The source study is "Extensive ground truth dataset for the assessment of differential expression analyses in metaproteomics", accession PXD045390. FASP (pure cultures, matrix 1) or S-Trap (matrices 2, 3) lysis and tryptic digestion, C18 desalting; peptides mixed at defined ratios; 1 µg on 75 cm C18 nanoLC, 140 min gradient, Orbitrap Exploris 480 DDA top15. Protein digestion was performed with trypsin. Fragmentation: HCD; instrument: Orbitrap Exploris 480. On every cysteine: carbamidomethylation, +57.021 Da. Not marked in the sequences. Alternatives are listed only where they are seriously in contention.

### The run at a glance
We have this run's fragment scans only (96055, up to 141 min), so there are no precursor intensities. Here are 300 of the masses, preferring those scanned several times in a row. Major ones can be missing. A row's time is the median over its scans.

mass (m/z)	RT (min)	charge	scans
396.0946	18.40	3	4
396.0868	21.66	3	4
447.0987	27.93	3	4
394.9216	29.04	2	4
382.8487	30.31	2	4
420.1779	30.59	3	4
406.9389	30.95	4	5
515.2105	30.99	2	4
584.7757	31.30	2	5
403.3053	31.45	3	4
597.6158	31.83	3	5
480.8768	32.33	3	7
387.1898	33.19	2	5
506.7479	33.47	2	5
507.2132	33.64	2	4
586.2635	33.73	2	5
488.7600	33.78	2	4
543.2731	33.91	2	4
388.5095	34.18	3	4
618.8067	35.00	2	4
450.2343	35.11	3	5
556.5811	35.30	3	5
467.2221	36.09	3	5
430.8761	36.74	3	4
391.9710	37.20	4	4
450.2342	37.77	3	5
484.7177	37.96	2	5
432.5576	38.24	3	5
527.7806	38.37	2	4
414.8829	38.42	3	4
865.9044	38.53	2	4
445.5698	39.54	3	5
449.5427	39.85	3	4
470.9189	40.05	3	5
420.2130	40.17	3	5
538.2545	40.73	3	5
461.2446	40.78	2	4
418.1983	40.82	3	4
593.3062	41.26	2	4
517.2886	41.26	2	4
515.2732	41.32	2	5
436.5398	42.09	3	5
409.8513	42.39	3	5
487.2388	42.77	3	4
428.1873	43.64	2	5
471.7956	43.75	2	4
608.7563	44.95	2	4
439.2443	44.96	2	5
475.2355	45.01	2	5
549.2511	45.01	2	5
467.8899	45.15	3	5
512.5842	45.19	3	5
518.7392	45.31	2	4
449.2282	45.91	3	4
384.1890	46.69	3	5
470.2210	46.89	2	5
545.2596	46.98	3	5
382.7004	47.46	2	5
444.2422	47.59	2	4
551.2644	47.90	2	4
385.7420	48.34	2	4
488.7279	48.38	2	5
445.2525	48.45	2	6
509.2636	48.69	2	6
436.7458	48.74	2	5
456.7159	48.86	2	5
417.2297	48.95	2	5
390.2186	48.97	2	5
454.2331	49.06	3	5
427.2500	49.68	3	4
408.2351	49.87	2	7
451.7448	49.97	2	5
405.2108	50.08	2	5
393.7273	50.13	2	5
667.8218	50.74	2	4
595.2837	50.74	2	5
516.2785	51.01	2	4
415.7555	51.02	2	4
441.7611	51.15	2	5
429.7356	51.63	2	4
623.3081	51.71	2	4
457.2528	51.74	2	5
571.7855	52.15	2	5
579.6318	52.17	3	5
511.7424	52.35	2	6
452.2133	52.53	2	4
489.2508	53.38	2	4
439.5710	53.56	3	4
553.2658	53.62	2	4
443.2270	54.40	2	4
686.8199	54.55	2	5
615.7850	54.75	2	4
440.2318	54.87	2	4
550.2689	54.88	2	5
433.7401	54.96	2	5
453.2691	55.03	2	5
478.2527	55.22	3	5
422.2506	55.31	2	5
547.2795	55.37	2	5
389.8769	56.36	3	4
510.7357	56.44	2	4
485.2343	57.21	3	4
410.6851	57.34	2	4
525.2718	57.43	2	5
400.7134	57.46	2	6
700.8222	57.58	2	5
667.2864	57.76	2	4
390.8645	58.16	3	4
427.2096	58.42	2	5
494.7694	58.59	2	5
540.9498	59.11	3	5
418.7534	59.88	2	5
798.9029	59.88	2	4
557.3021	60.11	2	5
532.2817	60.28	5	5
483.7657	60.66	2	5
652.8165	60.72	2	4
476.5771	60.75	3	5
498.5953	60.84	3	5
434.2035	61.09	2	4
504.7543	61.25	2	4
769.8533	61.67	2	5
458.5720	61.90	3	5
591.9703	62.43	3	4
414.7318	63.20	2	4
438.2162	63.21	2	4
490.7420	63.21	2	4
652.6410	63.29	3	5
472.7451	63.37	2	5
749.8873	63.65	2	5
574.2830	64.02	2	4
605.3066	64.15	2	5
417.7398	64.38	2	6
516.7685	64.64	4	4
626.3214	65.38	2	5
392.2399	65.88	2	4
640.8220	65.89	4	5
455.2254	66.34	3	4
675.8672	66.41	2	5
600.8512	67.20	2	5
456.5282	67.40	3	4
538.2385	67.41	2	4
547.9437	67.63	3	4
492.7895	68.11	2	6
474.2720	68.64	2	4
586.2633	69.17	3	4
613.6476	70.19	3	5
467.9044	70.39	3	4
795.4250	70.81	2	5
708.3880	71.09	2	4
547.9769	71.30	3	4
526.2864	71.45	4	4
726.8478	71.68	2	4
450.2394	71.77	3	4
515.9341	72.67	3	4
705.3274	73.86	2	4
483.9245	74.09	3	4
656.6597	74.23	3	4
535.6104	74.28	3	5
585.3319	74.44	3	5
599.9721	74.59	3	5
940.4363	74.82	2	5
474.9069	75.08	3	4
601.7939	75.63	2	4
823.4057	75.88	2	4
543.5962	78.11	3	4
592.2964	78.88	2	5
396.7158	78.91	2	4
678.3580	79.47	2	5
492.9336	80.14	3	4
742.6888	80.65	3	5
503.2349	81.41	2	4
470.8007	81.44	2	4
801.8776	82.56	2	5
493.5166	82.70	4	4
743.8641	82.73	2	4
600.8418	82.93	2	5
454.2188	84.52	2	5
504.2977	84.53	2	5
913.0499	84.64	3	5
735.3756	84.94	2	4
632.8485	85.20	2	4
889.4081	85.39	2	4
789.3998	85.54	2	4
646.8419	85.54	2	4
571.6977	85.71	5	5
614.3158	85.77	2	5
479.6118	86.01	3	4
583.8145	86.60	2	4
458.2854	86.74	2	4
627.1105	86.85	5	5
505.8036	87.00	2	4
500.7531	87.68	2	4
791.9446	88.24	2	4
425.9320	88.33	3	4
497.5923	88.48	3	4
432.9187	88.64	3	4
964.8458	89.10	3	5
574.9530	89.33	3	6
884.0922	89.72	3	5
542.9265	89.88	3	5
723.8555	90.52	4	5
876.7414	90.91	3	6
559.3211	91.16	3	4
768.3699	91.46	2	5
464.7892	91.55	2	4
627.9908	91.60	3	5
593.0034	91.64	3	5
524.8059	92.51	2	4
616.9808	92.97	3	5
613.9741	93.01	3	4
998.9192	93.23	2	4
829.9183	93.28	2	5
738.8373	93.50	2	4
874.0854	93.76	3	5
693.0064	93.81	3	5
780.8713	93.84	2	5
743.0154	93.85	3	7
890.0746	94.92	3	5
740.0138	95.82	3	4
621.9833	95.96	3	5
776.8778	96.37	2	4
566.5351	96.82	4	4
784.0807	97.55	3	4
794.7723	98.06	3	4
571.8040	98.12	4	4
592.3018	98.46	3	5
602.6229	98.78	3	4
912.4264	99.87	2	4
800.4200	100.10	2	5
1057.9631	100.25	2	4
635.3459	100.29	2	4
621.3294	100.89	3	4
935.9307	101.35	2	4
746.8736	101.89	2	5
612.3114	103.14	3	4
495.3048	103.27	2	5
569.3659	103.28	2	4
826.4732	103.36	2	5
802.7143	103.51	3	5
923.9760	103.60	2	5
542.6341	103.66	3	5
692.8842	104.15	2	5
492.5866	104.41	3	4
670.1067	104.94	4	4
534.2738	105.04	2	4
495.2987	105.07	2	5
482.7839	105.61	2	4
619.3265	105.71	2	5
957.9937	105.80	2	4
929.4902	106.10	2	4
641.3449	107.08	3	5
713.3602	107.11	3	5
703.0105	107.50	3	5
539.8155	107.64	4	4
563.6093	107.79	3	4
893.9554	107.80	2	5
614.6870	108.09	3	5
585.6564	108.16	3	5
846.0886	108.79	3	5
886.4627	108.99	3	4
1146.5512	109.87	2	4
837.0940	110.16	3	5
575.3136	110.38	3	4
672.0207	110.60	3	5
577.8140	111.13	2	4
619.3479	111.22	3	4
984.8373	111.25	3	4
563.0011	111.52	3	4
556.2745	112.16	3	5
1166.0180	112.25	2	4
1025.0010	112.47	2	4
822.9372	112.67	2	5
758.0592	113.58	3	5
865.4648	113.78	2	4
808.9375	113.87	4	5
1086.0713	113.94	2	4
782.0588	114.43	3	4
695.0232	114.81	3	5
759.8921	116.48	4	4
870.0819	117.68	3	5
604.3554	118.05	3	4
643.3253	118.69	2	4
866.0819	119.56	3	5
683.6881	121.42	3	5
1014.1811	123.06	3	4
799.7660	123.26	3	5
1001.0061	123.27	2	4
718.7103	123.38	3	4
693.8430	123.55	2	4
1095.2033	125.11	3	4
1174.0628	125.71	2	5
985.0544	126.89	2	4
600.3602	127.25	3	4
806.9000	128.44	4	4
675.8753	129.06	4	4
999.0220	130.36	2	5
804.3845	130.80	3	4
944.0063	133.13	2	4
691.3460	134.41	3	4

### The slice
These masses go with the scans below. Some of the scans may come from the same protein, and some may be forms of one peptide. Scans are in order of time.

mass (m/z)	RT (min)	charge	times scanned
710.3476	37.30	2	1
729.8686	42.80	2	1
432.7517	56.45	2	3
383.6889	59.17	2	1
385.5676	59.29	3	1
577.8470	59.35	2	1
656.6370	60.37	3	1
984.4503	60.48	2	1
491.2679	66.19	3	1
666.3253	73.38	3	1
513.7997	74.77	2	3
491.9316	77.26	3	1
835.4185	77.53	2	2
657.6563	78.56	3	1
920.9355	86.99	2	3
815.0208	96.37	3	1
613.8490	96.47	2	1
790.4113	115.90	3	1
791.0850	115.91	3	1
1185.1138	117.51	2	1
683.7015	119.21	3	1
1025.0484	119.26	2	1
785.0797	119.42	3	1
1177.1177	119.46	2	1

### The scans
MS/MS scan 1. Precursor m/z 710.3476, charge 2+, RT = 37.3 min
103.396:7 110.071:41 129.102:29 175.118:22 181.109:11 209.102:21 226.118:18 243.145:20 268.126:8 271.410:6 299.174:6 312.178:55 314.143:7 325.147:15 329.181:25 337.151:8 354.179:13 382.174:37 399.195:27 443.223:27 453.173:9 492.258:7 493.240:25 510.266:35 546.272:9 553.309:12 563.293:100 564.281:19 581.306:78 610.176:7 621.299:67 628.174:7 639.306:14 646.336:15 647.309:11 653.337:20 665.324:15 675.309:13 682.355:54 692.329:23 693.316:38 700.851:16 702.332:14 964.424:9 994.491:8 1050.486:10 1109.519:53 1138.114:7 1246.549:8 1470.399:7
Fragment annotation: no assignments
Ranked matches: unknown

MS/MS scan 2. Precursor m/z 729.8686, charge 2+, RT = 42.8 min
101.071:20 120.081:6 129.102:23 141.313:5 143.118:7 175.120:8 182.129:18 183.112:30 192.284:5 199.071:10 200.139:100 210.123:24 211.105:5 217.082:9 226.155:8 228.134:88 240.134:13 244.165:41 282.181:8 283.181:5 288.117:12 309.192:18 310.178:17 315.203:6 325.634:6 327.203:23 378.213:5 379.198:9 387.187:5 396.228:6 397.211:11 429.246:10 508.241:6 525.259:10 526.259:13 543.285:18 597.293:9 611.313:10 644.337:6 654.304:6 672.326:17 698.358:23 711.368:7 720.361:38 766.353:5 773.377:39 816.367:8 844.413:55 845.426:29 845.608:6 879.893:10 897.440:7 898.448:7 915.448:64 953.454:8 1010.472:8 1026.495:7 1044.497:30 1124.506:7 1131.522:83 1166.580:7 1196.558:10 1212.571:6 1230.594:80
Fragment annotation: no assignments
Ranked matches: not identified

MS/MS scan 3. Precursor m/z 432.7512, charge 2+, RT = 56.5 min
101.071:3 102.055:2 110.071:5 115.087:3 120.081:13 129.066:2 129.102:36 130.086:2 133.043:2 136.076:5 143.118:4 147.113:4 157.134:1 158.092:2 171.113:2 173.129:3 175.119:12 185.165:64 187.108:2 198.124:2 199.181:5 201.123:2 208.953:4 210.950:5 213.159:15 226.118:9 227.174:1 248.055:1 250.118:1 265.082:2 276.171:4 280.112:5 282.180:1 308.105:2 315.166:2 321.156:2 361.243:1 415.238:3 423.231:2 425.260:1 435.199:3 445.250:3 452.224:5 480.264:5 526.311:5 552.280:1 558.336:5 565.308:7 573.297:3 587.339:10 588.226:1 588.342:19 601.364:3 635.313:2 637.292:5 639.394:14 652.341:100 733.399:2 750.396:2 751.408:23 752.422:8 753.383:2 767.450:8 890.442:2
Fragment annotation:
| m/z | ion |
|---|---|
| 175.12 | y1 |
| 452.22 | y3 |
| 565.31 | y4 |
| 652.34 | y5 |
| 751.41 | y6 |
| 213.16 | b2 |
| 158.09 | y1-NH3 |
| 321.16 | y2-NH3 |
| 435.20 | y3-NH3 |
| 635.31 | y5-NH3 |
| 733.40 | y6-H2O |
| 282.18 | b3-H2O |
| 185.17 | a2 |
| 173.13 | internal-SI-CO |
| 187.11 | internal-VS |
| 201.12 | internal-SI |
| 315.17 | internal-SIN |
| 136.08 | immonium Y |
Ranked matches:
#1 IVSINYR (very high, 98%)

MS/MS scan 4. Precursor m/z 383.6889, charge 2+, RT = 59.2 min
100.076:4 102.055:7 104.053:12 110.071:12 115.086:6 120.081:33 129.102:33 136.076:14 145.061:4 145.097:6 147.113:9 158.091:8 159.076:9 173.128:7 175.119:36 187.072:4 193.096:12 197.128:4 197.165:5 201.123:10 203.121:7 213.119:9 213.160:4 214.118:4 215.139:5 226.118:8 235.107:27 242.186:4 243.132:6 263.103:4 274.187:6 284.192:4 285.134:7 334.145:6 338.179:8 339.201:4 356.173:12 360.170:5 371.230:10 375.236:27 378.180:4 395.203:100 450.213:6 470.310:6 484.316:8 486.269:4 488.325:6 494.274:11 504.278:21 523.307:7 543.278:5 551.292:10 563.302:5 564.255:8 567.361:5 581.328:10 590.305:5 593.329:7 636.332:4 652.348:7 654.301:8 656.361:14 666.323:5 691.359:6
Fragment annotation: no assignments
Ranked matches: no peptide assigned

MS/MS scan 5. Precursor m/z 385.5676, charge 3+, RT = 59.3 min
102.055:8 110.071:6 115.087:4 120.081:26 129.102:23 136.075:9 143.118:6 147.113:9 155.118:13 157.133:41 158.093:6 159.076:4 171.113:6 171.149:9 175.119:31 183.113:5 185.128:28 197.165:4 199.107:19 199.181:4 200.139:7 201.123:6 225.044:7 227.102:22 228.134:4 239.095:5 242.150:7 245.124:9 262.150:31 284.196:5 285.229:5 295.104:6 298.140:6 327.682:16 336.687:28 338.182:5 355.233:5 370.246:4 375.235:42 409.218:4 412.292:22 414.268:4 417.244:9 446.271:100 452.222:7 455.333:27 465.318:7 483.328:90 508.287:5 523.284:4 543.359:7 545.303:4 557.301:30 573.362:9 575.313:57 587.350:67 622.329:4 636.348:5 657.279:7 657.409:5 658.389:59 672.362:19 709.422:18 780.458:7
Fragment annotation:
| m/z | ion |
|---|---|
| 175.12 | y1 |
| 262.15 | y2 |
| 375.24 | y3 |
| 446.27 | y4 |
| 575.31 | y5 |
| 672.36 | y6 |
| 336.69 | y6²⁺ |
| 412.29 | b4 |
| 483.33 | b5 |
| 709.42 | b7 |
| 780.46 | b8 |
| 158.09 | y1-NH3 |
| 245.12 | y2-NH3 |
| 557.30 | y5-H2O |
| 327.68 | y6-H2O²⁺ |
| 465.32 | b5-H2O |
| 455.33 | a5 |
| 143.12 | internal-LG-CO |
| 157.13 | internal-LA-CO |
| 171.11 | internal-LG |
| 183.11 | internal-LS-H2O |
| 185.13 | internal-LA |
| 199.11 | internal-PE-CO |
| 201.12 | internal-LS |
| 227.10 | internal-PE |
| 242.15 | internal-GLA |
| 284.20 | internal-LGL |
| 298.14 | internal-APE |
| 355.23 | internal-LGLA |
| 102.06 | immonium E |
Ranked matches:
#1 KLGLAPEALSR (very high, 99%)

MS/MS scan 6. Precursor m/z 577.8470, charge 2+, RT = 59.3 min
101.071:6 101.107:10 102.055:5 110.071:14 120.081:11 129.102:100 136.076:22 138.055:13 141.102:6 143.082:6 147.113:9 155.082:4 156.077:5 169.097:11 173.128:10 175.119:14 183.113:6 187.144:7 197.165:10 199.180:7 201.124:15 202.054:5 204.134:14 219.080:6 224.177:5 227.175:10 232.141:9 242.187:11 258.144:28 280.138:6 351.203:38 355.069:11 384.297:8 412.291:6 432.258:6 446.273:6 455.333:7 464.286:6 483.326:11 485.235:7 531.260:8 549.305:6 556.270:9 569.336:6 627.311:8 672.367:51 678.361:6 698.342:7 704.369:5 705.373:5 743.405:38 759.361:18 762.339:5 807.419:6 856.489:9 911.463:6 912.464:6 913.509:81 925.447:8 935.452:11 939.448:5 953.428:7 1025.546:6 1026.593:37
Same neutral mass as scan 5, in a different charge state and at about the same time. Recurring here: scan 5's b4, b5, y1, y4 and y6.
Fragment annotation:
| m/z | ion |
|---|---|
| 175.12 | y1 |
| 446.27 | y4 |
| 672.37 | y6 |
| 743.41 | y7 |
| 856.49 | y8 |
| 913.51 | y9 |
| 1026.59 | y10 |
| 242.19 | b2 |
| 412.29 | b4 |
| 483.33 | b5 |
| 224.18 | b2-H2O |
| 101.11 | a1 |
| 384.30 | a4 |
| 455.33 | a5 |
| 569.34 | precursor-NH3²⁺ |
| 102.06 | immonium E |
Ranked matches:
#1 KLGLAPEALSR (very high, 99%)

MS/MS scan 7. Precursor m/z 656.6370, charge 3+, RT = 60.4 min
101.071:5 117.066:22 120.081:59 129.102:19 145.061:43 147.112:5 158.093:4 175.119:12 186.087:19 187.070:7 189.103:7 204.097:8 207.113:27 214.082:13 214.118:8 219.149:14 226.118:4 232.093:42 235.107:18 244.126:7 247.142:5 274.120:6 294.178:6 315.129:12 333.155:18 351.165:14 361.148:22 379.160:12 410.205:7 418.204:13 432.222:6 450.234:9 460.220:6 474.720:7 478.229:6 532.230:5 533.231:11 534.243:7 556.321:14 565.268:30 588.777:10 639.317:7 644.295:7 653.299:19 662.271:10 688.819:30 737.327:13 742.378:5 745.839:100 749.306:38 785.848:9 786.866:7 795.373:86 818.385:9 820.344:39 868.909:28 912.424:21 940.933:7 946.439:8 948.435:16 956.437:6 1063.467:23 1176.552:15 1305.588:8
Fragment annotation:
| m/z | ion |
|---|---|
| 175.12 | y1 |
| 418.20 | y3 |
| 533.23 | y4 |
| 662.27 | y5 |
| 749.31 | y6 |
| 820.34 | y7 |
| 948.44 | y8 |
| 474.72 | y8²⁺ |
| 1063.47 | y9 |
| 532.23 | y9²⁺ |
| 1176.55 | y10 |
| 588.78 | y10²⁺ |
| 1305.59 | y11 |
| 653.30 | y11²⁺ |
| 688.82 | y12²⁺ |
| 745.84 | y13²⁺ |
| 795.37 | y14²⁺ |
| 868.91 | y15²⁺ |
| 912.42 | y16²⁺ |
| 940.93 | y17²⁺ |
| 145.06 | b2 |
| 232.09 | b3 |
| 379.16 | b4 |
| 478.23 | b5 |
| 158.09 | y1-NH3 |
| 644.30 | y11-H2O²⁺ |
| 737.33 | y13-NH3²⁺ |
| 786.87 | y14-NH3²⁺ |
| 214.08 | b3-H2O |
| 361.15 | b4-H2O |
| 460.22 | b5-H2O |
| 117.07 | a2 |
| 204.10 | a3 |
| 351.17 | a4 |
| 450.23 | a5 |
| 186.09 | internal-NA |
| 207.11 | internal-SF-CO |
| 214.12 | internal-VN |
| 219.15 | internal-FV-CO |
| 235.11 | internal-SF |
| 247.14 | internal-FV |
| 315.13 | internal-NAE |
| 432.22 | internal-FVNA |
| 120.08 | immonium F |
Ranked matches:
#1 SGSFVNAELDKASEDNER (very high, 99%)

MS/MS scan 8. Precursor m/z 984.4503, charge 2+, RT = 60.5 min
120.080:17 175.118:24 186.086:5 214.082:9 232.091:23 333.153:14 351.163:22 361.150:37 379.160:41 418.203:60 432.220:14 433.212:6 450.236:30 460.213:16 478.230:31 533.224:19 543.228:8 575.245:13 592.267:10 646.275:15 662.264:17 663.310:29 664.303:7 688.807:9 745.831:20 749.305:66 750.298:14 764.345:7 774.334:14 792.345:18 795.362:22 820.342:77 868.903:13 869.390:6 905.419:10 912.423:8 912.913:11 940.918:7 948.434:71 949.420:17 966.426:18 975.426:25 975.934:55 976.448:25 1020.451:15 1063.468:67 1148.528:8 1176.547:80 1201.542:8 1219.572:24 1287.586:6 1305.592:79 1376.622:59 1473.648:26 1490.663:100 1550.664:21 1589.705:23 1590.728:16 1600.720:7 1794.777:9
Same neutral mass as scan 7, at another charge and at about the same time. The peaks in common include that scan's y10, y11, y12²⁺, y13²⁺, y14²⁺, y15²⁺, y16²⁺ and y17²⁺.
Fragment annotation:
| m/z | ion |
|---|---|
| 175.12 | y1 |
| 418.20 | y3 |
| 533.22 | y4 |
| 662.26 | y5 |
| 749.31 | y6 |
| 820.34 | y7 |
| 948.43 | y8 |
| 1063.47 | y9 |
| 1176.55 | y10 |
| 1305.59 | y11 |
| 1376.62 | y12 |
| 688.81 | y12²⁺ |
| 1490.66 | y13 |
| 745.83 | y13²⁺ |
| 1589.71 | y14 |
| 795.36 | y14²⁺ |
| 868.90 | y15²⁺ |
| 912.42 | y16²⁺ |
| 940.92 | y17²⁺ |
| 232.09 | b3 |
| 379.16 | b4 |
| 478.23 | b5 |
| 592.27 | b6 |
| 663.31 | b7 |
| 792.35 | b8 |
| 905.42 | b9 |
| 1020.45 | b10 |
| 1148.53 | b11 |
| 1219.57 | b12 |
| 1550.66 | b15 |
| 1287.59 | y11-H2O |
| 1473.65 | y13-NH3 |
| 214.08 | b3-H2O |
| 361.15 | b4-H2O |
| 460.21 | b5-H2O |
| 575.25 | b6-NH3 |
| 646.28 | b7-NH3 |
| 774.33 | b8-H2O |
| 351.16 | a4 |
| 975.43 | precursor-H2O²⁺ |
| 975.93 | precursor-NH3²⁺ |
| 186.09 | internal-NA |
| 432.22 | internal-FVNA |
| 120.08 | immonium F |
Ranked matches:
#1 SGSFVNAELDKASEDNER (very high, 99%)

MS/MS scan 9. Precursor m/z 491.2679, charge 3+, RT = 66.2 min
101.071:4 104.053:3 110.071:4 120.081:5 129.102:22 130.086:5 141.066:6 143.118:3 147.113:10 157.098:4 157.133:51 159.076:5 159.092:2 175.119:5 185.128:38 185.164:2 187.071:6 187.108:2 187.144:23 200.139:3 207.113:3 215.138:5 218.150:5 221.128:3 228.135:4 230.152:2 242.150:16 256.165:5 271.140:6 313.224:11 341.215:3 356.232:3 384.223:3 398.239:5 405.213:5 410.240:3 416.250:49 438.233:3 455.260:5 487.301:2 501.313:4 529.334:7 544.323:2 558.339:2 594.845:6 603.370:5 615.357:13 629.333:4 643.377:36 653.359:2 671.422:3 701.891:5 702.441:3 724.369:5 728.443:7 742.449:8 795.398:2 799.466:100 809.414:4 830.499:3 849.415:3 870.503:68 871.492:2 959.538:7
Fragment annotation:
| m/z | ion |
|---|---|
| 147.11 | y1 |
| 218.15 | y2 |
| 629.33 | y12²⁺ |
| 215.14 | b2 |
| 129.10 | y1-H2O |
| 130.09 | y1-NH3 |
| 200.14 | y2-H2O |
| 313.22 | y3-H2O |
| 187.14 | a2 |
| 110.07 | immonium H |
| 120.08 | immonium F |
Ranked matches:
#1 TLTFNGHEAAVLAK (low, 60%)
Probably co-isolated: ADVTKEQVLETLK [z=3] - b2 187.07, y5 603.37, y6 702.44, y7 830.50, y8 959.54

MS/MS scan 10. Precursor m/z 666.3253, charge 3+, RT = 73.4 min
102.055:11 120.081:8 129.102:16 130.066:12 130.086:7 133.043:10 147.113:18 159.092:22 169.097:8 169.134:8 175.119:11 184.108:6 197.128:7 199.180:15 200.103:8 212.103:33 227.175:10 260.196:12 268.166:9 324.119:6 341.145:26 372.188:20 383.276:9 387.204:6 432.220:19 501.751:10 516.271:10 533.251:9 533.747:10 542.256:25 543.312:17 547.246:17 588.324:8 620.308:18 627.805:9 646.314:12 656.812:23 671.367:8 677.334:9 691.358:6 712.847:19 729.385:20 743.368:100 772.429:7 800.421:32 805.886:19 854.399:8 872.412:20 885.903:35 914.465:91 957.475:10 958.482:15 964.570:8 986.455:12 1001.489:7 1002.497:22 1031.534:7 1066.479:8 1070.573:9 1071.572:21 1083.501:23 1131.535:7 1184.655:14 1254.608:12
Fragment annotation:
| m/z | ion |
|---|---|
| 175.12 | y1 |
| 432.22 | y4 |
| 547.25 | y5 |
| 646.31 | y6 |
| 743.37 | y7 |
| 372.19 | y7²⁺ |
| 872.41 | y8 |
| 986.46 | y9 |
| 1083.50 | y10 |
| 542.26 | y10²⁺ |
| 383.28 | b3 |
| 543.31 | b4 |
| 729.39 | b5 |
| 800.42 | b6 |
| 914.47 | b7 |
| 1254.61 | b10 |
| 627.81 | b10²⁺ |
| 854.40 | y8-H2O |
| 1066.48 | y10-NH3 |
| 533.25 | y10-H2O²⁺ |
| 533.75 | y10-NH3²⁺ |
| 772.43 | a6 |
| 169.13 | internal-PV-CO |
| 184.11 | internal-NP-CO |
| 197.13 | internal-PV |
| 199.18 | internal-IL-CO |
| 212.10 | internal-NP |
| 227.18 | internal-IL |
| 341.15 | internal-PNE |
| 387.20 | internal-ILC |
| 102.06 | immonium E |
| 133.04 | immonium C(cam) |
| 159.09 | immonium W |
Ranked matches:
#1 RILCWANPNEPVDAGER (very high, 99%)

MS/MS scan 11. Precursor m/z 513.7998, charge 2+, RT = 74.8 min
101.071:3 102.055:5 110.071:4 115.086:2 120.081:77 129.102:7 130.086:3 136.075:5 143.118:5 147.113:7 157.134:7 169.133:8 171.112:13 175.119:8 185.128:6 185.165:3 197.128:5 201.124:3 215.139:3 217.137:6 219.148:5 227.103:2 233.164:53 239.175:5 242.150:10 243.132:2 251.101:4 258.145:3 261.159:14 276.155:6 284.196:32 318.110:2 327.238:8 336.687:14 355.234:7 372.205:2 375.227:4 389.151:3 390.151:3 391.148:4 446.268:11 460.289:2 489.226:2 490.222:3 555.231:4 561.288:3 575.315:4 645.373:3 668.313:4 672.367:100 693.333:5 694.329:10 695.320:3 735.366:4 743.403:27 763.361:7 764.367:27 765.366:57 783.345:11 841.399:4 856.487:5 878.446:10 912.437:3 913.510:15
Relative to scan 6, the neutral mass is about 128.09 Da lighter. Recurring here: scan 6's y1, y4, y6, y7, y8 and y9. Moved by the same mass: scan 6's b4 to 284.20 (b3 here), b5 to 355.23 (b4 here).
Fragment annotation:
| m/z | ion |
|---|---|
| 175.12 | y1 |
| 446.27 | y4 |
| 575.32 | y5 |
| 672.37 | y6 |
| 336.69 | y6²⁺ |
| 743.40 | y7 |
| 372.21 | y7²⁺ |
| 856.49 | y8 |
| 913.51 | y9 |
| 171.11 | b2 |
| 284.20 | b3 |
| 355.23 | b4 |
| 143.12 | a2 |
| 327.24 | a4 |
| 242.15 | internal-GLA |
| 102.06 | immonium E |
Ranked matches:
#1 LGLAPEALSR (very high, 99%)

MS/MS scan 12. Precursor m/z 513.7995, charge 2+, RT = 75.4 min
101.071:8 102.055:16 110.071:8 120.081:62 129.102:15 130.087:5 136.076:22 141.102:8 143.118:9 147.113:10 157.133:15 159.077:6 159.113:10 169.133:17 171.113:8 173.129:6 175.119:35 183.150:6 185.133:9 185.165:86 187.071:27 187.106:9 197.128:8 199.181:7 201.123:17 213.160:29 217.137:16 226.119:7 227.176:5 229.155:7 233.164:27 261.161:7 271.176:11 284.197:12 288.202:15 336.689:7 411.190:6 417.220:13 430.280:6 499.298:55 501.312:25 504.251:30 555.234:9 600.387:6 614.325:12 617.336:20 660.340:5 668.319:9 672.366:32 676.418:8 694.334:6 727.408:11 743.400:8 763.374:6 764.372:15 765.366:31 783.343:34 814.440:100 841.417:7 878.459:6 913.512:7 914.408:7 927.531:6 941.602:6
Fragment annotation:
| m/z | ion |
|---|---|
| 175.12 | y1 |
| 288.20 | y2 |
| 499.30 | y4 |
| 614.33 | y5 |
| 727.41 | y6 |
| 814.44 | y7 |
| 927.53 | y8 |
| 213.16 | b2 |
| 271.18 | y2-NH3 |
| 185.17 | a2 |
Ranked matches:
#1 VISLDPNIR (high, 90%)

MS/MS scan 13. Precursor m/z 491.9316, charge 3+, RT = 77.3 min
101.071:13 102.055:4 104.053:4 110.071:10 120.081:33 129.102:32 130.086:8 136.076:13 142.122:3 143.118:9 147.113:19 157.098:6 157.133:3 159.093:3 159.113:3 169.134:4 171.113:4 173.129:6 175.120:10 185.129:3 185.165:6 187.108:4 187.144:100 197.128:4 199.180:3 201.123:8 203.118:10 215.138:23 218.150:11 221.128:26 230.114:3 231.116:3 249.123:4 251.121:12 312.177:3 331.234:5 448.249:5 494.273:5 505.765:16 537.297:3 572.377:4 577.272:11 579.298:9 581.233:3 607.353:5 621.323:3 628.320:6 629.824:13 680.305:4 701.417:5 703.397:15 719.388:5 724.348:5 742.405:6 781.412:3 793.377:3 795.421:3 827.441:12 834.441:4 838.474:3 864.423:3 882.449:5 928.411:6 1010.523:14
Fragment annotation:
| m/z | ion |
|---|---|
| 147.11 | y1 |
| 218.15 | y2 |
| 331.23 | y3 |
| 572.38 | y6 |
| 701.42 | y7 |
| 838.47 | y8 |
| 448.25 | y9²⁺ |
| 1010.52 | y10 |
| 505.77 | y10²⁺ |
| 579.30 | y11²⁺ |
| 629.82 | y12²⁺ |
| 215.14 | b2 |
| 628.32 | b12²⁺ |
| 129.10 | y1-H2O |
| 130.09 | y1-NH3 |
| 201.12 | y2-NH3 |
| 197.13 | b2-H2O |
| 187.14 | a2 |
| 143.12 | internal-AV-CO |
| 157.13 | internal-LA-CO |
| 171.11 | internal-AV |
| 185.13 | internal-LA |
| 221.13 | internal-TF-CO |
| 249.12 | internal-TF |
| 102.06 | immonium E |
| 110.07 | immonium H |
| 120.08 | immonium F |
Ranked matches:
#1 TLTFN(+0.98)GHEAAVLAK at M+1 (high, 90%)

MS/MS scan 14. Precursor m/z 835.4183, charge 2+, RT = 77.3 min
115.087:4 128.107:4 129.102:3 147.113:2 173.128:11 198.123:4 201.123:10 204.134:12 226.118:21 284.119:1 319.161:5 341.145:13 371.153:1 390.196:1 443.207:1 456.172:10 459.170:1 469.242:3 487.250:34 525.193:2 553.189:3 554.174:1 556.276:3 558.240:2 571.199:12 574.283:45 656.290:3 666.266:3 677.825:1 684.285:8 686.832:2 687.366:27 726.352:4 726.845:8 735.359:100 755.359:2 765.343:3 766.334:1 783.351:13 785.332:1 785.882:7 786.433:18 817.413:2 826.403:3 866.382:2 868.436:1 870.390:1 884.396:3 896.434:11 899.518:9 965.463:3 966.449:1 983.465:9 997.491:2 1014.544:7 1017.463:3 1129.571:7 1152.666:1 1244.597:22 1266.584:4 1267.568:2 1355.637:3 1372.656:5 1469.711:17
Fragment annotation:
| m/z | ion |
|---|---|
| 147.11 | y1 |
| 204.13 | y2 |
| 319.16 | y3 |
| 390.20 | y4 |
| 487.25 | y5 |
| 574.28 | y6 |
| 687.37 | y7 |
| 786.43 | y8 |
| 899.52 | y9 |
| 1014.54 | y10 |
| 1129.57 | y11 |
| 1244.60 | y12 |
| 1372.66 | y13 |
| 686.83 | y13²⁺ |
| 1469.71 | y14 |
| 735.36 | y14²⁺ |
| 785.88 | y15²⁺ |
| 201.12 | b2 |
| 656.29 | b6 |
| 884.40 | b8 |
| 983.47 | b9 |
| 129.10 | y1-H2O |
| 469.24 | y5-H2O |
| 556.28 | y6-H2O |
| 1355.64 | y13-NH3 |
| 677.83 | y13-H2O²⁺ |
| 726.35 | y14-H2O²⁺ |
| 726.85 | y14-NH3²⁺ |
| 866.38 | b8-H2O |
| 965.46 | b9-H2O |
| 173.13 | a2 |
| 826.40 | precursor-H2O²⁺ |
| 198.12 | internal-PQ-CO |
| 226.12 | internal-PQ |
| 341.15 | internal-PQD |
| 371.15 | internal-SPAD |
| 456.17 | internal-PQDD |
| 459.17 | internal-DDDL |
| 571.20 | internal-PQDDD |
| 684.29 | internal-PQDDDL |
Ranked matches:
#1 VTPQDDDLVISPADGK (very high, 99%)

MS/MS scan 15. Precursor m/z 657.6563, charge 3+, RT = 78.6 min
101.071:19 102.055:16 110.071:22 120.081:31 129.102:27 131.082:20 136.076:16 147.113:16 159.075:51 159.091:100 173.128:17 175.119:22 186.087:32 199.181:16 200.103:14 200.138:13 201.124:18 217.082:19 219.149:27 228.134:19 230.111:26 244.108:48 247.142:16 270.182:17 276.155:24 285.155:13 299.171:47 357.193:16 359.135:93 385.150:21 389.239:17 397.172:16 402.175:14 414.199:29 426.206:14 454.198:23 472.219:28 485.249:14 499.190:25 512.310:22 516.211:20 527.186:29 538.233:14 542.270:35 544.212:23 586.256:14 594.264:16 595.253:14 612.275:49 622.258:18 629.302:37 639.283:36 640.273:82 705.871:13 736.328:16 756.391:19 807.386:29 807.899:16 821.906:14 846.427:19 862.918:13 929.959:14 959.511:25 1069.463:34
Fragment annotation:
| m/z | ion |
|---|---|
| 147.11 | y1 |
| 846.43 | y7 |
| 959.51 | y8 |
| 807.39 | y14²⁺ |
| 159.08 | b2 |
| 230.11 | b3 |
| 129.10 | y1-H2O |
| 200.14 | y2-H2O |
| 201.12 | y2-NH3 |
| 862.92 | y15-NH3²⁺ |
| 131.08 | a2 |
| 101.07 | immonium Q |
| 110.07 | immonium H |
| 120.08 | immonium F |
Ranked matches:
#1 TGAQAMDHTVLACFHIAK (high, 90%)

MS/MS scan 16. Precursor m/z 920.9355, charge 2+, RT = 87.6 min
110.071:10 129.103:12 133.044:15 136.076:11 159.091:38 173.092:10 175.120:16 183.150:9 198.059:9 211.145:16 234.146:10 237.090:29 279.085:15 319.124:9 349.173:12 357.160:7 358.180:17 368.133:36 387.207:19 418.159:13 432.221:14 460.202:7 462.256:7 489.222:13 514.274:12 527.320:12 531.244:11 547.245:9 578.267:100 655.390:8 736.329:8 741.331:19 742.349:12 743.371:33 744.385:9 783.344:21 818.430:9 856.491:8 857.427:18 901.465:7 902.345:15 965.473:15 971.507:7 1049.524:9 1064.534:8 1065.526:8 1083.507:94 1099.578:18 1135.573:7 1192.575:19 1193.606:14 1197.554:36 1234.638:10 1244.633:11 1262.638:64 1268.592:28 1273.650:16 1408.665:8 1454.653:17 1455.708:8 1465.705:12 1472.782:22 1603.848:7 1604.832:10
Compared with scan 10, this peptide measures about 156.10 Da lighter. Shared peaks include scan 10's y1, y4, y5, y7 and y10. Shifted by that mass: scan 10's b4 to 387.21 (b3 here).
Fragment annotation:
| m/z | ion |
|---|---|
| 175.12 | y1 |
| 432.22 | y4 |
| 547.25 | y5 |
| 743.37 | y7 |
| 1083.51 | y10 |
| 1197.55 | y11 |
| 1268.59 | y12 |
| 387.21 | b3 |
| 418.16 | internal-CWA |
| 460.20 | internal-LCW |
| 531.24 | internal-LCWA |
| 133.04 | immonium C(cam) |
| 159.09 | immonium W |
Ranked matches:
#1 ILCWANPNEPVDAGER (very high, 99%)

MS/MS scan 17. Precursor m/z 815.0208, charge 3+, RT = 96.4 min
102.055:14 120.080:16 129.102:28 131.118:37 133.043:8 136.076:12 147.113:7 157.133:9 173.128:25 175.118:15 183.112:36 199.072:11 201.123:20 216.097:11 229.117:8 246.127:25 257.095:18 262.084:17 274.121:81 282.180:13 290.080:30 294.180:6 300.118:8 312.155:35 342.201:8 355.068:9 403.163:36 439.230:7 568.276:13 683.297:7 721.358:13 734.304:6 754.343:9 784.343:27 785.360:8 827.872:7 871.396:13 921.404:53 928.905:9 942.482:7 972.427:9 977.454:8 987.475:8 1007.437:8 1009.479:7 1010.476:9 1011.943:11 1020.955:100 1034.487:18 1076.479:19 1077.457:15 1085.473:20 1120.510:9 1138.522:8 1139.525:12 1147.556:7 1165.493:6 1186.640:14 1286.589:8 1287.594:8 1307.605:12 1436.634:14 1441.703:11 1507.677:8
Fragment annotation:
| m/z | ion |
|---|---|
| 175.12 | y1 |
| 439.23 | y3 |
| 568.28 | y4 |
| 683.30 | y5 |
| 784.34 | y6 |
| 921.40 | y7 |
| 1034.49 | y8 |
| 1147.56 | y9 |
| 1307.61 | y10 |
| 1436.63 | y11 |
| 1507.68 | y12 |
| 754.34 | y12²⁺ |
| 827.87 | y13²⁺ |
| 871.40 | y14²⁺ |
| 928.91 | y15²⁺ |
| 972.43 | y16²⁺ |
| 1020.96 | y17²⁺ |
| 1085.47 | y18²⁺ |
| 1165.49 | y19²⁺ |
| 274.12 | b2 |
| 403.16 | b3 |
| 1011.94 | y17-H2O²⁺ |
| 1076.48 | y18-H2O²⁺ |
| 246.13 | a2 |
| 262.08 | internal-CE-CO |
| 290.08 | internal-CE |
| 300.12 | internal-PSD |
| 102.06 | immonium E |
| 120.08 | immonium F |
| 133.04 | immonium C(cam) |
| 136.08 | immonium Y |
Ranked matches:
#1 ICEPSDSFAECLIHTDETYR (very high, 99%)

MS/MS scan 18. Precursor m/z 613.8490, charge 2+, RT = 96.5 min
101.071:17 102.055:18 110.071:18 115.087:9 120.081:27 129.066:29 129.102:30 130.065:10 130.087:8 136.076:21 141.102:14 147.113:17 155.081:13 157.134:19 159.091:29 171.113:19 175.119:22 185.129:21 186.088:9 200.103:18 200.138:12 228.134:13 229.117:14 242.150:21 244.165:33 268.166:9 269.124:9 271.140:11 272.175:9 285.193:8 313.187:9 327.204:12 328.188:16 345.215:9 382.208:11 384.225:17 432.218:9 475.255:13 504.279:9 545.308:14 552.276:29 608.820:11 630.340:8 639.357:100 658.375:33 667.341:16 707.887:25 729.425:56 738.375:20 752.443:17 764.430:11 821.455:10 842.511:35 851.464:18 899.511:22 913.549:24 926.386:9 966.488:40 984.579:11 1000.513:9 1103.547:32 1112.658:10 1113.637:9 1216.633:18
Fragment annotation:
| m/z | ion |
|---|---|
| 175.12 | y1 |
| 272.18 | y2 |
| 639.36 | y7 |
| 752.44 | y8 |
| 899.51 | y9 |
| 229.12 | b2 |
| 328.19 | b3 |
| 475.26 | b4 |
| 200.10 | internal-AGA |
| 271.14 | internal-AGAA |
| 120.08 | immonium F |
Ranked matches:
#1 LDVFLPAGAAPR (very high, 99%)
Probably co-isolated: LGAAALALIEQR [z=2] - b2 171.11, b3 242.15, b4 313.19, b5 384.23, y3 432.22, y4 545.31, y6 729.43, y7 842.51, y8 913.55, y9 984.58

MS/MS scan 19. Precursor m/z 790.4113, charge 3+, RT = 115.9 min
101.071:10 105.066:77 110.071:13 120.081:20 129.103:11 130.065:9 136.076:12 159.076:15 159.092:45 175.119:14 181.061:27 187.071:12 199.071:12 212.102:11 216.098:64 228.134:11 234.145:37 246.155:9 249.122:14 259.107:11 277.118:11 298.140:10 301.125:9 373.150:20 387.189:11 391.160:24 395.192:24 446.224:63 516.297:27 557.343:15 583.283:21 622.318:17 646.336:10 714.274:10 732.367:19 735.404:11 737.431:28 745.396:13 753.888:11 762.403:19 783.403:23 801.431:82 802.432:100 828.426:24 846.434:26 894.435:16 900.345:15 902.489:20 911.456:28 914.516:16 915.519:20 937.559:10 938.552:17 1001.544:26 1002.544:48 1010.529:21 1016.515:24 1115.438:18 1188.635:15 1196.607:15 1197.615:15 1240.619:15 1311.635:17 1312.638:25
Fragment annotation:
| m/z | ion |
|---|---|
| 175.12 | y1 |
| 516.30 | y4 |
| 732.37 | y6 |
| 395.19 | y7²⁺ |
| 902.49 | y8 |
| 1016.52 | y9 |
| 762.40 | y14²⁺ |
| 646.34 | b6 |
| 745.40 | b7 |
| 846.43 | b8 |
| 1240.62 | b12 |
| 1312.64 | y12-NH3 |
| 753.89 | y14-NH3²⁺ |
| 828.43 | b8-H2O |
| 101.07 | immonium Q |
Ranked matches:
#1 VSAIQM(+15.99)VTPPAELNLGSEPMLR (high, 90%)
Probably co-isolated: SQGEFDHGAGELSDAASALDWVQSLHPDSK [z=4] - b2 216.10, y2 234.15, y4 446.22, y5 583.28, y7 783.40, y8 911.46, y9 1010.53, b11 1115.44, y10 1196.61, y11 1311.64

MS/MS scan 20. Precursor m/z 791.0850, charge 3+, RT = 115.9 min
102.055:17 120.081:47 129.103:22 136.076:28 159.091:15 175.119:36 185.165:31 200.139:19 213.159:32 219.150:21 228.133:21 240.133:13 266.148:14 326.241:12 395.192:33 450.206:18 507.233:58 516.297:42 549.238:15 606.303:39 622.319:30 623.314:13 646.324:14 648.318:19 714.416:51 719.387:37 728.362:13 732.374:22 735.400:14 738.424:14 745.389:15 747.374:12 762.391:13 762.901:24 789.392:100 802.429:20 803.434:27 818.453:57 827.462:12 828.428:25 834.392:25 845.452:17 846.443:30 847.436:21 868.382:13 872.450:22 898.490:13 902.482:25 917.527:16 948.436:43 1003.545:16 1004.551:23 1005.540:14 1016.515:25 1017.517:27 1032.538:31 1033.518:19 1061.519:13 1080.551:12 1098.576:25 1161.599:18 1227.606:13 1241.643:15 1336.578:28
Fragment annotation:
| m/z | ion |
|---|---|
| 175.12 | y1 |
| 516.30 | y4 |
| 732.37 | y6 |
| 789.39 | y7 |
| 902.48 | y8 |
| 1016.52 | y9 |
| 762.39 | y14²⁺ |
| 646.32 | b6 |
| 745.39 | b7 |
| 846.44 | b8 |
| 1241.64 | y11-NH3 |
| 240.13 | b3-H2O |
| 728.36 | b7-NH3 |
| 828.43 | b8-H2O |
| 266.15 | internal-PPA |
| 395.19 | internal-PPAE |
| 622.32 | internal-PPAELN |
| 102.06 | immonium E |
| 1017.52 | y9+i |
Ranked matches:
#1 VSAIQM(+15.99)VTPPAELNLGSEPMLR at M+2 (high, 90%)

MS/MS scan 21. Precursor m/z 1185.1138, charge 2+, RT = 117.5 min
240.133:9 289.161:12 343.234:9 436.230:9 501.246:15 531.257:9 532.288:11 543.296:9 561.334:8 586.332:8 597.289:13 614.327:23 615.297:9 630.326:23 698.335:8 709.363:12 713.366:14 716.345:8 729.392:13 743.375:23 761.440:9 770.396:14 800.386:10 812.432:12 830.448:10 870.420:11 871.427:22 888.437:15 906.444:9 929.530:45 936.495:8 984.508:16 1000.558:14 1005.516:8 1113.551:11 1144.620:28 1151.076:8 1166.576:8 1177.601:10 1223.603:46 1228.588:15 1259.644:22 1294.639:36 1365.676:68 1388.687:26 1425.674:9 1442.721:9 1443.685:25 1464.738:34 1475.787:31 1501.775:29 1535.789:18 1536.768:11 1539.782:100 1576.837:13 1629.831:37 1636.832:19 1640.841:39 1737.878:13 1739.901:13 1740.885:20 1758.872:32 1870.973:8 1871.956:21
Fragment annotation:
| m/z | ion |
|---|---|
| 532.29 | y4 |
| 1442.72 | y13 |
| 1539.78 | y14 |
| 770.40 | y14²⁺ |
| 1640.84 | y15 |
| 1739.90 | y16 |
| 1870.97 | y17 |
| 630.33 | b6 |
| 729.39 | b7 |
| 830.45 | b8 |
| 713.37 | y13-NH3²⁺ |
| 1475.79 | y14-CH4SO |
| 1576.84 | y15-CH4SO |
| 240.13 | b3-H2O |
| 812.43 | b8-H2O |
Ranked matches:
#1 VSAIQMVTPPAELNLGSEPM(+15.99)LR (high, 90%)
Probably co-isolated: TTTTDLTTAVAAGTEQVTTAFGGR [z=2] - y3 289.16, y4 436.23, y7 709.36, b9 906.44, y9 936.50, b10 1005.52, y11 1166.58, y12 1223.60, y13 1294.64, y14 1365.68, y15 1464.74, y16 1535.79, y17 1636.83, y18 1737.88

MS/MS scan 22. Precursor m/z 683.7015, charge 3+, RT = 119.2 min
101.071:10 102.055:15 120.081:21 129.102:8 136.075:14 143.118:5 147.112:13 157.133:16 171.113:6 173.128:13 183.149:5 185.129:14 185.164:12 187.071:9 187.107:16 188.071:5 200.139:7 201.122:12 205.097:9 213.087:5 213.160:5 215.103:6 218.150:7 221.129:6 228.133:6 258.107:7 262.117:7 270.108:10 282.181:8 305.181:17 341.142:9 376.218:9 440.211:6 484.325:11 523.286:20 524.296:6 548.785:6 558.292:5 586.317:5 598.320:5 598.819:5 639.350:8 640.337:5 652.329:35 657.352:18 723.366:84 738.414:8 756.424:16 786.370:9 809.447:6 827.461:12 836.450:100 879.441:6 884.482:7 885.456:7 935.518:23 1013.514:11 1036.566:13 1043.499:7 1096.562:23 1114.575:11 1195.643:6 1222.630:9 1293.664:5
Fragment annotation:
| m/z | ion |
|---|---|
| 147.11 | y1 |
| 218.15 | y2 |
| 305.18 | y3 |
| 376.22 | y4 |
| 523.29 | y5 |
| 652.33 | y6 |
| 723.37 | y7 |
| 836.45 | y8 |
| 935.52 | y9 |
| 1036.57 | y10 |
| 1222.63 | y12 |
| 1293.66 | y13 |
| 187.11 | b2 |
| 586.32 | b6 |
| 657.35 | b7 |
| 756.42 | b8 |
| 827.46 | b9 |
| 884.48 | b10 |
| 1114.58 | b12 |
| 129.10 | y1-H2O |
| 200.14 | y2-H2O |
| 201.12 | y2-NH3 |
| 282.18 | b3-H2O |
| 639.35 | b7-H2O |
| 738.41 | b8-H2O |
| 809.45 | b9-H2O |
| 1096.56 | b12-H2O |
| 143.12 | internal-LG-CO |
| 157.13 | internal-IA-CO |
| 171.11 | internal-LG |
| 185.13 | internal-IA |
| 185.16 | internal-VI-CO |
| 187.07 | internal-GE |
| 213.16 | internal-VI |
| 228.13 | internal-VAG |
| 258.11 | internal-AGE |
| 101.07 | immonium Q |
| 102.06 | immonium E |
| 120.08 | immonium F |
Ranked matches:
#1 VSLGQTAVAGETVIAEFASAK (very high, 99%)

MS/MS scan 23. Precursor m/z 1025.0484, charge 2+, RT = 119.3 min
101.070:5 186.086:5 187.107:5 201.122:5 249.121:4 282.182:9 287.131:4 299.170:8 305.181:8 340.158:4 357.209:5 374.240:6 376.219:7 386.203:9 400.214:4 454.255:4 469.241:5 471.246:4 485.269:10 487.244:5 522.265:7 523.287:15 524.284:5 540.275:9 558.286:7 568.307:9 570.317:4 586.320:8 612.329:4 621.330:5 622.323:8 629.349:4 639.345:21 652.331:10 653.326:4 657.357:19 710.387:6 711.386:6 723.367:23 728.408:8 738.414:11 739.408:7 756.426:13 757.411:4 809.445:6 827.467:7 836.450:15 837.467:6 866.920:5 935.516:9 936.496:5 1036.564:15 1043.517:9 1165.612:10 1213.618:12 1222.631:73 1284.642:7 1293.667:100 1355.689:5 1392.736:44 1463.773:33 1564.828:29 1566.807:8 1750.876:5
The same neutral mass as scan 22, at another charge and at about the same time. The peaks in common include scan 22's y5, y6, y7, y8, y9, y10, y12 and y13.
Fragment annotation:
| m/z | ion |
|---|---|
| 305.18 | y3 |
| 376.22 | y4 |
| 523.29 | y5 |
| 652.33 | y6 |
| 723.37 | y7 |
| 836.45 | y8 |
| 935.52 | y9 |
| 1036.56 | y10 |
| 1165.61 | y11 |
| 1222.63 | y12 |
| 1293.67 | y13 |
| 1392.74 | y14 |
| 1463.77 | y15 |
| 1564.83 | y16 |
| 187.11 | b2 |
| 357.21 | b4 |
| 485.27 | b5 |
| 586.32 | b6 |
| 657.36 | b7 |
| 756.43 | b8 |
| 827.47 | b9 |
| 201.12 | y2-NH3 |
| 282.18 | b3-H2O |
| 568.31 | b6-H2O |
| 639.35 | b7-H2O |
| 738.41 | b8-H2O |
| 739.41 | b8-NH3 |
| 809.45 | b9-H2O |
| 186.09 | internal-GQ |
| 299.17 | internal-LGQ |
| 386.20 | internal-SLGQ |
| 101.07 | immonium Q |
Ranked matches:
#1 VSLGQTAVAGETVIAEFASAK (very high, 99%)

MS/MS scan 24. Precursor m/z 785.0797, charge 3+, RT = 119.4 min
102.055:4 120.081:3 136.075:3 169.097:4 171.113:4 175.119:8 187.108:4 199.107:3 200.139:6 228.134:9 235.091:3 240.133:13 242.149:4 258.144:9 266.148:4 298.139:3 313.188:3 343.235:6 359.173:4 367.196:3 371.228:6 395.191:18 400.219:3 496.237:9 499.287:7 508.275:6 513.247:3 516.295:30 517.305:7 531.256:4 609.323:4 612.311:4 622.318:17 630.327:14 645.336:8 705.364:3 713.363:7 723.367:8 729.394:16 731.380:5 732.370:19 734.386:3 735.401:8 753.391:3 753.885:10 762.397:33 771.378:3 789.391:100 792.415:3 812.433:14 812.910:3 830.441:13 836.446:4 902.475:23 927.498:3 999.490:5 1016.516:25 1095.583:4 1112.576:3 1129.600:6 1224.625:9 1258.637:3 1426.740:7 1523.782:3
Compared with scan 19, this peptide measures about 15.99 Da lighter. Shared peaks include scan 19's y1, y4, y6, y8, y9 and y14²⁺. Shifted by that mass: scan 19's b6 to 630.33, b7 to 729.39, b8 to 830.44, b12 to 1224.63.
Fragment annotation:
| m/z | ion |
|---|---|
| 175.12 | y1 |
| 516.30 | y4 |
| 645.34 | y5 |
| 732.37 | y6 |
| 789.39 | y7 |
| 902.48 | y8 |
| 1016.52 | y9 |
| 1129.60 | y10 |
| 1258.64 | y11 |
| 1426.74 | y13 |
| 1523.78 | y14 |
| 762.40 | y14²⁺ |
| 187.11 | b2 |
| 258.14 | b3 |
| 371.23 | b4 |
| 499.29 | b5 |
| 630.33 | b6 |
| 729.39 | b7 |
| 830.44 | b8 |
| 927.50 | b9 |
| 1095.58 | b11 |
| 1224.63 | b12 |
| 771.38 | y7-H2O |
| 999.49 | y9-NH3 |
| 1112.58 | y10-NH3 |
| 753.39 | y14-H2O²⁺ |
| 753.89 | y14-NH3²⁺ |
| 169.10 | b2-H2O |
| 240.13 | b3-H2O |
| 612.31 | b6-H2O |
| 812.43 | b8-H2O |
| 343.24 | a4 |
| 171.11 | internal-LG |
| 199.11 | internal-TP |
| 200.14 | internal-LN-CO |
| 228.13 | internal-LN |
| 242.15 | internal-IQ |
| 266.15 | internal-PPA |
| 298.14 | internal-PAE |
| 313.19 | internal-AIQ |
| 359.17 | internal-QMV |
| 367.20 | internal-TPPA |
| 395.19 | internal-PPAE |
| 400.22 | internal-SAIQ |
| 508.28 | internal-PPAEL |
| 622.32 | internal-PPAELN |
| 102.06 | immonium E |
Ranked matches:
#1 VSAIQMVTPPAELNLGSEPMLR (very high, 99%)

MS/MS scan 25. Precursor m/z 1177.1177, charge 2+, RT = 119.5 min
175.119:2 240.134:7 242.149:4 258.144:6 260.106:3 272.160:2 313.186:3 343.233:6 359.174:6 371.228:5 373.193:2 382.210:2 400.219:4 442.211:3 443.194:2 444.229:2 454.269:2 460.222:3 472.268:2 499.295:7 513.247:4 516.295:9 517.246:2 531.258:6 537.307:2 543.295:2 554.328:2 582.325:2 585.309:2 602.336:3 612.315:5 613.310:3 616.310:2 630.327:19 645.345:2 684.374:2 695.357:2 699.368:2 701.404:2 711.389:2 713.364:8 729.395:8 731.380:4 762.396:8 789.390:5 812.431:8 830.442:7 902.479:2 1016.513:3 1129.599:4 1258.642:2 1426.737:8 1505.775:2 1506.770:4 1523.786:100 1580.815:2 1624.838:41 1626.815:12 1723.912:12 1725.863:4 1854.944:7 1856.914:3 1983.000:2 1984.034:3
Same neutral mass as scan 24, at another charge and at about the same time. Recurring here: scan 24's y7, y8, y9, y10, y11, y13, y14 and y14²⁺.
Fragment annotation:
| m/z | ion |
|---|---|
| 175.12 | y1 |
| 516.30 | y4 |
| 789.39 | y7 |
| 902.48 | y8 |
| 1016.51 | y9 |
| 1129.60 | y10 |
| 1258.64 | y11 |
| 1426.74 | y13 |
| 1523.79 | y14 |
| 762.40 | y14²⁺ |
| 1624.84 | y15 |
| 1723.91 | y16 |
| 1854.94 | y17 |
| 1983.00 | y18 |
| 258.14 | b3 |
| 371.23 | b4 |
| 630.33 | b6 |
| 729.40 | b7 |
| 830.44 | b8 |
| 1505.78 | y14-H2O |
| 1506.77 | y14-NH3 |
| 240.13 | b3-H2O |
| 612.32 | b6-H2O |
| 711.39 | b7-H2O |
| 812.43 | b8-H2O |
| 343.23 | a4 |
| 602.34 | a6 |
| 701.40 | a7 |
| 242.15 | internal-IQ |
| 260.11 | internal-QM |
| 272.16 | internal-SAI |
| 313.19 | internal-AIQ |
| 359.17 | internal-QMV |
| 400.22 | internal-SAIQ |
| 444.23 | internal-AIQM |
| 460.22 | internal-QMVT |
Ranked matches:
#1 VSAIQMVTPPAELNLGSEPMLR (very high, 99%)

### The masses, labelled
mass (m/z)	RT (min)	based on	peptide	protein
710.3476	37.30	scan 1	unlabelled	-
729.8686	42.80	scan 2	unlabelled	-
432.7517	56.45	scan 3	IVSINYR	psd
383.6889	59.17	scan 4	unlabelled	-
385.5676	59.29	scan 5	KLGLAPEALSR	FNR-like transcriptional regulator (Q1MCW5)
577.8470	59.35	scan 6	KLGLAPEALSR	FNR-like transcriptional regulator (Q1MCW5)
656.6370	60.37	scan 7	SGSFVNAELDKASEDNER	psd
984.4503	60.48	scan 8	SGSFVNAELDKASEDNER	psd
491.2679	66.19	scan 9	TLTFNGHEAAVLAK (uncertain)	FNR-like transcriptional regulator (Q1MCW5), if the peptide is right
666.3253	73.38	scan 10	RILCWANPNEPVDAGER	psd
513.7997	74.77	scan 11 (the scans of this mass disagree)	LGLAPEALSR	FNR-like transcriptional regulator (Q1MCW5)
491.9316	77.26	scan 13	TLTFN(+0.98)GHEAAVLAK at M+1	FNR-like transcriptional regulator (Q1MCW5)
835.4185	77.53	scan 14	VTPQDDDLVISPADGK	psd
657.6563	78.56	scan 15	TGAQAMDHTVLACFHIAK	FNR-like transcriptional regulator (Q1MCW5)
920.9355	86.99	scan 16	ILCWANPNEPVDAGER	psd
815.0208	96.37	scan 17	ICEPSDSFAECLIHTDETYR	FNR-like transcriptional regulator (Q1MCW5)
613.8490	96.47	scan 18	LDVFLPAGAAPR	psd
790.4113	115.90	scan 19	VSAIQM(+15.99)VTPPAELNLGSEPMLR	psd
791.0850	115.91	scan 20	VSAIQM(+15.99)VTPPAELNLGSEPMLR at M+2	psd
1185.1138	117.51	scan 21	VSAIQMVTPPAELNLGSEPM(+15.99)LR	psd
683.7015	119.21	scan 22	VSLGQTAVAGETVIAEFASAK	psd
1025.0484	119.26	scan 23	VSLGQTAVAGETVIAEFASAK	psd
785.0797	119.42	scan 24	VSAIQMVTPPAELNLGSEPMLR	psd
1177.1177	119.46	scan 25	VSAIQMVTPPAELNLGSEPMLR	psd

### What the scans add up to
- Scans 3, 7, 8, 10, 14, 16, 18, 19, 20, 21, 22, 23, 24 and 25: 8 peptides of Phosphatidylserine decarboxylase proenzyme (psd, Q1MJ32, Rhizobium johnstonii). These scans cover residues 60-97, 118-142, 166-182 and 192-224 of its 232 residues.
- Scans 5, 6, 11, 13, 15 and 17: 5 peptides of FNR-like transcriptional regulator (RL3726, Q1MCW5, Rhizobium johnstonii). These scans cover residues 4-17, 81-118 and 189-199 of its 227 residues. Scan 9 may belong here too.